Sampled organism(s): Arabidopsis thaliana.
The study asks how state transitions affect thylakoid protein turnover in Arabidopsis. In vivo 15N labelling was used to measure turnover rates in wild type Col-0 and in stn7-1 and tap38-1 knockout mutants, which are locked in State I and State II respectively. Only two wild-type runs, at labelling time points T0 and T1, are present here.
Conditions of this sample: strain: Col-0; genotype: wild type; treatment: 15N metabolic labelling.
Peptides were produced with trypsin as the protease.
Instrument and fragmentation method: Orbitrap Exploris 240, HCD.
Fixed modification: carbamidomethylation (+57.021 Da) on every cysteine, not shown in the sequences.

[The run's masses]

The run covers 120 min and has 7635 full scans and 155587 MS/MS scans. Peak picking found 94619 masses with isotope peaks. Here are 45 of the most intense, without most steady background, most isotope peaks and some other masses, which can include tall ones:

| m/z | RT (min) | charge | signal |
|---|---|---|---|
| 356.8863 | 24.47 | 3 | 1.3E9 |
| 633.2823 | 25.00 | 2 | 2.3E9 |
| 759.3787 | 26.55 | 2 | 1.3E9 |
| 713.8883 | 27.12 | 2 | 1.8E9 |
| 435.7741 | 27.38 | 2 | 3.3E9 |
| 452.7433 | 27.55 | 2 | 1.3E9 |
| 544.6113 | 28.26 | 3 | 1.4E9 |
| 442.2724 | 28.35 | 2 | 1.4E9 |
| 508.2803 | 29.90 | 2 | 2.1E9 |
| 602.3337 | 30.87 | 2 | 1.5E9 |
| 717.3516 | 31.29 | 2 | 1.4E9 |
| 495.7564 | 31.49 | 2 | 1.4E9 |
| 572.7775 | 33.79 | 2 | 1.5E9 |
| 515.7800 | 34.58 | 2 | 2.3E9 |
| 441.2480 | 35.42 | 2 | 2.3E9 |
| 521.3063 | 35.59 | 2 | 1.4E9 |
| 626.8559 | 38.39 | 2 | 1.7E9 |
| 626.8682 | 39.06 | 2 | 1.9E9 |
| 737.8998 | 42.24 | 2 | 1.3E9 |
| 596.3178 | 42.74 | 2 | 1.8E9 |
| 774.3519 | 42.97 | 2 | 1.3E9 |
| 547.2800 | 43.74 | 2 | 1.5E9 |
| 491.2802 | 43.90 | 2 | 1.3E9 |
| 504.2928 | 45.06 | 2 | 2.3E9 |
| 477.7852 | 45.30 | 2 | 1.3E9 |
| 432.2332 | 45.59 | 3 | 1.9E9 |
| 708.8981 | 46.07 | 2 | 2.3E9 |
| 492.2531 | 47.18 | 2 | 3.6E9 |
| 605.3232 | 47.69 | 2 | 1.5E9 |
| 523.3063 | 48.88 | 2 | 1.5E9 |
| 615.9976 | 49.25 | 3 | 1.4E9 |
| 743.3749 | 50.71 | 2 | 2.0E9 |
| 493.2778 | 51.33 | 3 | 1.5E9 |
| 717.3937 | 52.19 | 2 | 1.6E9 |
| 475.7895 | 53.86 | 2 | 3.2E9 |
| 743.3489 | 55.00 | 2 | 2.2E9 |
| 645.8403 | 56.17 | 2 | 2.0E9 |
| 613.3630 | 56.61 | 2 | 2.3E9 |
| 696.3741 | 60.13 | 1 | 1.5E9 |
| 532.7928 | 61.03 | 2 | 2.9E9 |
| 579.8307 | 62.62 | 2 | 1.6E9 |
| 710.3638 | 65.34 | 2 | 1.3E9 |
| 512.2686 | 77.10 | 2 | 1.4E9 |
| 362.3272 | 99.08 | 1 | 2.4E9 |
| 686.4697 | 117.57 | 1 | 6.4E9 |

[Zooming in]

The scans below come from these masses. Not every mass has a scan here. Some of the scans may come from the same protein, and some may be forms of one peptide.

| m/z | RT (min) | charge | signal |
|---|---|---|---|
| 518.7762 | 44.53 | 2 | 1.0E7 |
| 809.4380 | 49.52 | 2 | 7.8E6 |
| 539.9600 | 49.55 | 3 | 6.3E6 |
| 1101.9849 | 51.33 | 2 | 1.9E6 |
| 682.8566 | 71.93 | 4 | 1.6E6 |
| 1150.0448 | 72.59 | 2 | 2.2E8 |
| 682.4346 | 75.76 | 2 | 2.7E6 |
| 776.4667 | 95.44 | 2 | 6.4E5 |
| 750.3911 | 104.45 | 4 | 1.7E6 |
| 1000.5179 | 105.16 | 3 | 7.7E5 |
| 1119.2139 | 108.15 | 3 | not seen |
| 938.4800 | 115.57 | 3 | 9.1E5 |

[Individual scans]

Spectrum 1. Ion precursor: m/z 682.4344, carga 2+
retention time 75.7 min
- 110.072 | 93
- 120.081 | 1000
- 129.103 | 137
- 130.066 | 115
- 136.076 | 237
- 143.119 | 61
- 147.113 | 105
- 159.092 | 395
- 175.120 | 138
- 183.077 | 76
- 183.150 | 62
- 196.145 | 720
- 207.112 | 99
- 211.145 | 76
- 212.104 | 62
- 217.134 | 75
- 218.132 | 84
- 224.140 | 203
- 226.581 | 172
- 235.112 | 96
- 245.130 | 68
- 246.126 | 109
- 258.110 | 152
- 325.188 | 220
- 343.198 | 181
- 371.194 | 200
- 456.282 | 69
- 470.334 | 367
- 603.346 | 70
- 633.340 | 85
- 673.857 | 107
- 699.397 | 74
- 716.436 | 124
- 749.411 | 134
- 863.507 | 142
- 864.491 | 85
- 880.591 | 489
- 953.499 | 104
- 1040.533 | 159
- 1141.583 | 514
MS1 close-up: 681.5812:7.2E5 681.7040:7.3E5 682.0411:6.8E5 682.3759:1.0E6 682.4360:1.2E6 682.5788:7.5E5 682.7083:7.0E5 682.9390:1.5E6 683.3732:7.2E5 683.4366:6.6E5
Peak identities: 880.591 (y(8)), 470.334 (y(4)), 371.194 (b(4)), 343.198 (a(4)), 258.110 (b(3)), 129.103 (y(1)-H2O), 147.113 (y(1)), 183.077 (b(2)-H2O)
Top candidate: EAGLIPTLVPLIK
Match confidence: good
Not ruled out: none close

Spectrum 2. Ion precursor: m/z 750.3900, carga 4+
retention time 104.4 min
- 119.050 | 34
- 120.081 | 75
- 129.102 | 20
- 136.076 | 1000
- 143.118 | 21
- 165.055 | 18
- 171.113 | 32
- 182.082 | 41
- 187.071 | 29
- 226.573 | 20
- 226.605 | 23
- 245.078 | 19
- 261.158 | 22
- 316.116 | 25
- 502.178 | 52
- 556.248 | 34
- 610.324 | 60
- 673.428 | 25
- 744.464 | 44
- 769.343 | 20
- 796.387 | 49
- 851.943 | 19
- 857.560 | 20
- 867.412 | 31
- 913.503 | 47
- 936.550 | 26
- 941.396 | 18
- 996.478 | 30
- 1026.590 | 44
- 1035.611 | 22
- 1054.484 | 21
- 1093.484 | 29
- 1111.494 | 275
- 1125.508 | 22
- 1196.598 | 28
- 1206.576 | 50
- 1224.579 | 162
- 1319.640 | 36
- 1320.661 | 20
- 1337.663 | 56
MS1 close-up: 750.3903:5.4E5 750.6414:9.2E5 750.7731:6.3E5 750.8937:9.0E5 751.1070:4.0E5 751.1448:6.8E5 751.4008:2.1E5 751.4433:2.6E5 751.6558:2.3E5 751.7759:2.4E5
Peak identities: 136.076 (immonium Y), 120.081 (immonium F), 913.503 (b(9)), 1026.590 (b(10)), 182.082 (y(1)), 171.113 (internal LG), 187.071 (internal DA), 143.118 (internal LG-CO)
Top candidate: GKDTIVIDAILGGALATASQFVNNHYFY
Match confidence: tentative
Not ruled out: none close

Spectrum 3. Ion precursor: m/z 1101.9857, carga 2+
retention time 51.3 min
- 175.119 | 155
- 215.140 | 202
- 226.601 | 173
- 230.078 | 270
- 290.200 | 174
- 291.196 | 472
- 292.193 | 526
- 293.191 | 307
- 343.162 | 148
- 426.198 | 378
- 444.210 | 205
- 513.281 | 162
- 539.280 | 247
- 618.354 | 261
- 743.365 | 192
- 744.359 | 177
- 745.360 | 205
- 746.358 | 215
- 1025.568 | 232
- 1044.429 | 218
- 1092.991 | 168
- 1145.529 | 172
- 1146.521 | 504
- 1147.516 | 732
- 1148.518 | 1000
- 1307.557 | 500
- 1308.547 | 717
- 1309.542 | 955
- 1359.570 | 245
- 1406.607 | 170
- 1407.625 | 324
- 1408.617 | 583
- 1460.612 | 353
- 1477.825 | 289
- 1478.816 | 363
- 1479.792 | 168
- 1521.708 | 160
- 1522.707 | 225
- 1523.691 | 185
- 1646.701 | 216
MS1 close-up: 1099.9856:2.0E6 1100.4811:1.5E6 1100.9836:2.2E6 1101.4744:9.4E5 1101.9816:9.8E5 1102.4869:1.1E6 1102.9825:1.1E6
Peak identities: 426.198 (b(4)-H2O), 1460.612 (y(14)), 230.078 (b(2)), 539.280 (b(5)-H2O), 1359.570 (y(13)), 1044.429 (y(10)), 1646.701 (y(15)), 444.210 (b(4)), 743.365 (b(6)), 1092.991 (parent-H2O^2), 343.162 (b(3))
Top candidate: DNLTLWTSDISEEGGDDAHK
Match confidence: good
Not ruled out: none close

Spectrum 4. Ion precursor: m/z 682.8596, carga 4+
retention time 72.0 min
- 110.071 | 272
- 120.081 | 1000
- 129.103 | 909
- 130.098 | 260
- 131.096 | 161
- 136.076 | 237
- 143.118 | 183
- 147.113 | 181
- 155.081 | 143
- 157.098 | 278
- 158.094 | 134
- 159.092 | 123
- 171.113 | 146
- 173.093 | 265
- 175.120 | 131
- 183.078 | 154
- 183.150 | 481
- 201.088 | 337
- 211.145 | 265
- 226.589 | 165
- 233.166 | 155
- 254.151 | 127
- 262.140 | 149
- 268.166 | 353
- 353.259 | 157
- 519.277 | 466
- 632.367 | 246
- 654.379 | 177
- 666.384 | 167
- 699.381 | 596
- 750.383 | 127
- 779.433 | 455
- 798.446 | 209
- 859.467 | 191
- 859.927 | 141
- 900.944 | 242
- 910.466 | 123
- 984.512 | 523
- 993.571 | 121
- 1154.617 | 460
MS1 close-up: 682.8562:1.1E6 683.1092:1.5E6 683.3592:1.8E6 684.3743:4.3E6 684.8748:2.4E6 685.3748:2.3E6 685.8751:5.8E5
Peak identities: 120.081 (immonium F), 129.103 (y(1)-H2O), 519.277 (y(5)), 779.433 (y(7)), 201.088 (b(2)), 110.071 (immonium H), 173.093 (a(2)), 632.367 (y(6)), 136.076 (immonium Y), 147.113 (y(1)), 183.078 (b(2)-H2O), 262.140 (y(2)), 993.571 (y(9))
Top candidate: EAVAEYIAHPAHVEFATIFLGSLDK
Match confidence: good
Not ruled out: none close

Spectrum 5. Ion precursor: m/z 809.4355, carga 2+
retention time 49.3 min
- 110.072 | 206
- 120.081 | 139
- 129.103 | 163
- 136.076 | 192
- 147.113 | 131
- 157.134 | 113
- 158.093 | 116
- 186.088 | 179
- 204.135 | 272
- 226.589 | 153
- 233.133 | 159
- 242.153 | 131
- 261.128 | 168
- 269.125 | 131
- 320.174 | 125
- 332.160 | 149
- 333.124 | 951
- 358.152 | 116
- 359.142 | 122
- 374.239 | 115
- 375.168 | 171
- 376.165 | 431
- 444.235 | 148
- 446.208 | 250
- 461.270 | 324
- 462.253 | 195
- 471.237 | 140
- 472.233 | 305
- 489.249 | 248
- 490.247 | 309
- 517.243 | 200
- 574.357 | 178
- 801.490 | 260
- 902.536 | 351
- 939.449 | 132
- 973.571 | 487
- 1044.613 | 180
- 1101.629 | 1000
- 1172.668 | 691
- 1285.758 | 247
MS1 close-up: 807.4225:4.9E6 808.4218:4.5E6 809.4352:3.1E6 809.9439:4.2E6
Peak identities: 1101.629 (y(13)), 333.124 (b(3)), 1172.668 (y(14)), 973.571 (y(11)), 902.536 (y(10)), 461.270 (y(5)), 204.135 (y(2)), 801.490 (y(9)), 446.208 (b(4)), 489.249 (a(5)), 1285.758 (y(15)), 517.243 (b(5)), 1044.613 (y(12)), 186.088 (b(2)), 574.357 (y(6)), 261.128 (internal M[Oxidation]L), 129.103 (y(1)-H2O), 233.133 (internal M[Oxidation]L-CO), 147.113 (y(1)), 242.153 (internal LAG), 269.125 (b(3)-CH4SO), 158.093 (a(2)), 374.239 (y(4))
Top candidate: NAM[Oxidation]LAGAATGAVLSAVGK
Match confidence: firm
Not ruled out: none close

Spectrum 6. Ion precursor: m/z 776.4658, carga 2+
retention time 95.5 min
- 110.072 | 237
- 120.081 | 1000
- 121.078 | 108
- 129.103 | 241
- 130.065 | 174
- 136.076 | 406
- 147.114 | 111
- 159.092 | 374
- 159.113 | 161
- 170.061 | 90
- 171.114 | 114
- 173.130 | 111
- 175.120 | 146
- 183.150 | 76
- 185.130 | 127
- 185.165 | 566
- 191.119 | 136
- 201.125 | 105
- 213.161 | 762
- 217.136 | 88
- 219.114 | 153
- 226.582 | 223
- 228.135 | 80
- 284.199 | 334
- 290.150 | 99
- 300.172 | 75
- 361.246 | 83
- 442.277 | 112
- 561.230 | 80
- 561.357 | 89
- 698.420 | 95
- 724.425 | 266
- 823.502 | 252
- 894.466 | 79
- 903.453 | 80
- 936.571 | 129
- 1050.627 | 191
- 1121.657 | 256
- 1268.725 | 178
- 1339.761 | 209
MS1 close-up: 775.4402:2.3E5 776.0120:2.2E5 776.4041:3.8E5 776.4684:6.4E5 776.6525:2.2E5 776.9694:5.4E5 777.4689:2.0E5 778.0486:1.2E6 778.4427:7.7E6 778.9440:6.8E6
Peak identities: 120.081 (immonium F), 213.161 (b(2)), 185.165 (a(2)), 136.076 (immonium Y), 284.199 (b(3)), 724.425 (y(6)), 1121.657 (y(10)), 823.502 (y(7)), 129.103 (y(1)-H2O), 1339.761 (y(12)), 1050.627 (y(9)), 1268.725 (y(11)), 219.114 (internal AF), 191.119 (internal AF-CO), 936.571 (y(8)), 185.130 (internal LA), 147.114 (y(1)), 173.130 (internal SI-CO), 201.125 (internal SI), 290.150 (internal AFA), 561.357 (y(5)), 361.246 (y(3)), 228.135 (internal NL)
Top candidate: VLAFANLVYSILTK
Match confidence: firm
Not ruled out: none close

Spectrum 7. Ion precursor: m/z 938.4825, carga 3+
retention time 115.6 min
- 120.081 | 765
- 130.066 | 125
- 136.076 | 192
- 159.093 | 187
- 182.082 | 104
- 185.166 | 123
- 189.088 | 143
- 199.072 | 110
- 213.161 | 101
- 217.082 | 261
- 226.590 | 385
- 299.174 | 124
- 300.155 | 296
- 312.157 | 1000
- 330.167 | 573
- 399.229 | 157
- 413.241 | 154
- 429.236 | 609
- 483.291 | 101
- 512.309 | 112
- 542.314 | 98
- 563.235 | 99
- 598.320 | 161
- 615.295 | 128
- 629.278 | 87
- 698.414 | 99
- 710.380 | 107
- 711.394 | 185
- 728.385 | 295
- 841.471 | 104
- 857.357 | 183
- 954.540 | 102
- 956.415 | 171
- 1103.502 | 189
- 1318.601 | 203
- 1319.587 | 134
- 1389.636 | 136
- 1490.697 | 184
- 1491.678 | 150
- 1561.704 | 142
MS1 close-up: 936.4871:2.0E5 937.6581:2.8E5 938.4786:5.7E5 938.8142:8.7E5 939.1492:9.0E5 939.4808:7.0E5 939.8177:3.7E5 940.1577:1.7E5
Peak identities: 312.157 (b(3)-H2O), 120.081 (immonium F), 429.236 (b(4)), 330.167 (b(3)), 300.155 (internal IDA), 728.385 (b(7)), 217.082 (b(2)), 1318.601 (y(10)), 136.076 (immonium Y), 1103.502 (y(8)), 1490.697 (y(12)), 857.357 (y(6)), 956.415 (y(7)), 413.241 (internal IDAI), 189.088 (a(2)), 1561.704 (y(13)), 1389.636 (y(11)), 299.174 (internal LGGA), 185.166 (internal IV-CO), 199.072 (b(2)-H2O), 710.380 (b(7)-H2O), 182.082 (y(1)), 841.471 (b(8)), 954.540 (b(9)), 213.161 (internal IV), 542.314 (b(5)), 629.278 (y(4))
Top candidate: DTIVIDAILGGALATASQFVNNHYFY
Match confidence: firm
Not ruled out: none close

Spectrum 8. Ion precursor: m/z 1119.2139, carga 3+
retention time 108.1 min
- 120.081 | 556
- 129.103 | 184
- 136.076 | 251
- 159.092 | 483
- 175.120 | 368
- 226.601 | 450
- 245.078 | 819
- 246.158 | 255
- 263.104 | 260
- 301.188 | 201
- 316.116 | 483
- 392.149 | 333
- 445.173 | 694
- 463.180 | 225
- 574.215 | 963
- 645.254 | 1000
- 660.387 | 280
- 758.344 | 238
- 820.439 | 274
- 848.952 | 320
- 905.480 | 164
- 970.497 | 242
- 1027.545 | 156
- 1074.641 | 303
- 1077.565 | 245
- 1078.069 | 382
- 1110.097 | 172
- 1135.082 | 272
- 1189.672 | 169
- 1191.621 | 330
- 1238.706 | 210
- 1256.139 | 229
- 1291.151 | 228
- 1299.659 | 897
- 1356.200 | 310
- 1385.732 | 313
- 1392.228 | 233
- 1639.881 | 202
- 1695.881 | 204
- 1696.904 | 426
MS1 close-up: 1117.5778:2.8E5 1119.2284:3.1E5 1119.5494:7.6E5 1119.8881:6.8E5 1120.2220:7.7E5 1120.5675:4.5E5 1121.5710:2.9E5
Peak identities: 645.254 (b(6)), 574.215 (b(5)), 1299.659 (y(22)^2), 245.078 (internal DE), 445.173 (b(4)), 120.081 (immonium F), 316.116 (internal DEA), 1696.904 (y(14)), 1078.069 (y(18)^2 13C), 175.120 (y(1)), 392.149 (internal FDE), 1191.621 (y(20)^2), 848.952 (y(14)^2), 1356.200 (y(23)^2), 1074.641 (y(9)), 660.387 (y(5)), 1135.082 (y(19)^2), 263.104 (internal FD), 136.076 (immonium Y), 1077.565 (y(18)^2), 970.497 (y(16)^2), 758.344 (b(7)), 1256.139 (y(21)^2), 1291.151 (y(22)-NH3^2), 1189.672 (y(10))
Top candidate: [Gln->pyro-Glu]-QAFDEAISELDTLNEESYKDSTLIMQLLR
Match confidence: firm
Not ruled out: none close

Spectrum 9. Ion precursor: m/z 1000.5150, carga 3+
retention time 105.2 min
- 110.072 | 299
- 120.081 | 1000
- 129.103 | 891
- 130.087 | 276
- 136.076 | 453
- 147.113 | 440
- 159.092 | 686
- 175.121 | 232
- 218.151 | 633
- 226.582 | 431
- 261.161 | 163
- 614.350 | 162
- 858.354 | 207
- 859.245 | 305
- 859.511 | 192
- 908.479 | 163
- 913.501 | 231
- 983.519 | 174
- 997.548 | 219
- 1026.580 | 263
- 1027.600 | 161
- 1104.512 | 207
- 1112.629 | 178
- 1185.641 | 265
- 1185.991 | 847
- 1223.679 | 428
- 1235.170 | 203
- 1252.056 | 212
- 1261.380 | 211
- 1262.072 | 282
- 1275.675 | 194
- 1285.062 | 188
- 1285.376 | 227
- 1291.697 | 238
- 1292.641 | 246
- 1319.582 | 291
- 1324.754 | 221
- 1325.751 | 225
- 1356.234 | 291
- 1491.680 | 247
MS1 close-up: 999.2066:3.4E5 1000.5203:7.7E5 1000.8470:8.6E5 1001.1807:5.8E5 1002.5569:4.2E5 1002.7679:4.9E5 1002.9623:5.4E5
Peak identities: 120.081 (immonium F), 136.076 (immonium Y), 110.072 (immonium H), 1319.582 (y(10)), 1026.580 (b(10)), 1491.680 (y(12)), 913.501 (b(9)), 1325.751 (b(14) 13C), 1324.754 (b(14)), 858.354 (y(6)), 614.350 (b(6))
Top candidate: GKDTIVIDAILGGALATASQFVN[Deamidated]NHYFY
Match confidence: tentative
Not ruled out: GKDTIVIDAILGGALATASQFVNN[Deamidated]HYFY (tentative)
These differ only in where the modification sits.

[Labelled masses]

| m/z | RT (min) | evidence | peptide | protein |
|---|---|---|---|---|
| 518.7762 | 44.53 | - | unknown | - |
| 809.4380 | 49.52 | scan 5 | NAM[Oxidation]LAGAATGAVLSAVGK | OEP161 |
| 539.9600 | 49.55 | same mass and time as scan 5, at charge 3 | NAM[Oxidation]LAGAATGAVLSAVGK | OEP161 |
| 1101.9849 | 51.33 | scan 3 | DNLTLWTSDISEEGGDDAHK | GRF9 |
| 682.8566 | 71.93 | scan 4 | EAVAEYIAHPAHVEFATIFLGSLDK | HS1 |
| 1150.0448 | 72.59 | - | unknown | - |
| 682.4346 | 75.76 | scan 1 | EAGLIPTLVPLIK | UPL1 (or a close relative) |
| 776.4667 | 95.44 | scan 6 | VLAFANLVYSILTK | UPL1 (or a close relative) |
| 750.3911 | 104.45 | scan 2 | GKDTIVIDAILGGALATASQFVNNHYFY (uncertain) | OEP161, if the peptide is right |
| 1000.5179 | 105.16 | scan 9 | GKDTIVIDAILGGALATASQFVN[Deamidated]NHYFY (site uncertain) | OEP161 |
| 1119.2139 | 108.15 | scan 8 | [Gln->pyro-Glu]-QAFDEAISELDTLNEESYKDSTLIMQLLR | GRF9 |
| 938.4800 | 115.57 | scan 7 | DTIVIDAILGGALATASQFVNNHYFY | OEP161 |

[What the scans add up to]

- Scans 1 and 6: 2 peptides of E3 ubiquitin-protein ligase UPL1 (UPL1, Q8GY23). These scans cover residues 393-405 and 1935-1948 of its 3681 residues. Each could also come from a close relative.
- Scans 3 and 8: 2 peptides of 14-3-3-like protein GF14 mu (GRF9, Q96299). These scans cover residues 200-248 of its 263 residues.
- Scans 5, 7 and 9: 3 peptides of Outer envelope pore protein 16-1, chloroplastic (OEP161, Q9ZV24). These scans cover residues 102-119 and 121-148 of its 148 residues. Scan 2 may belong here too.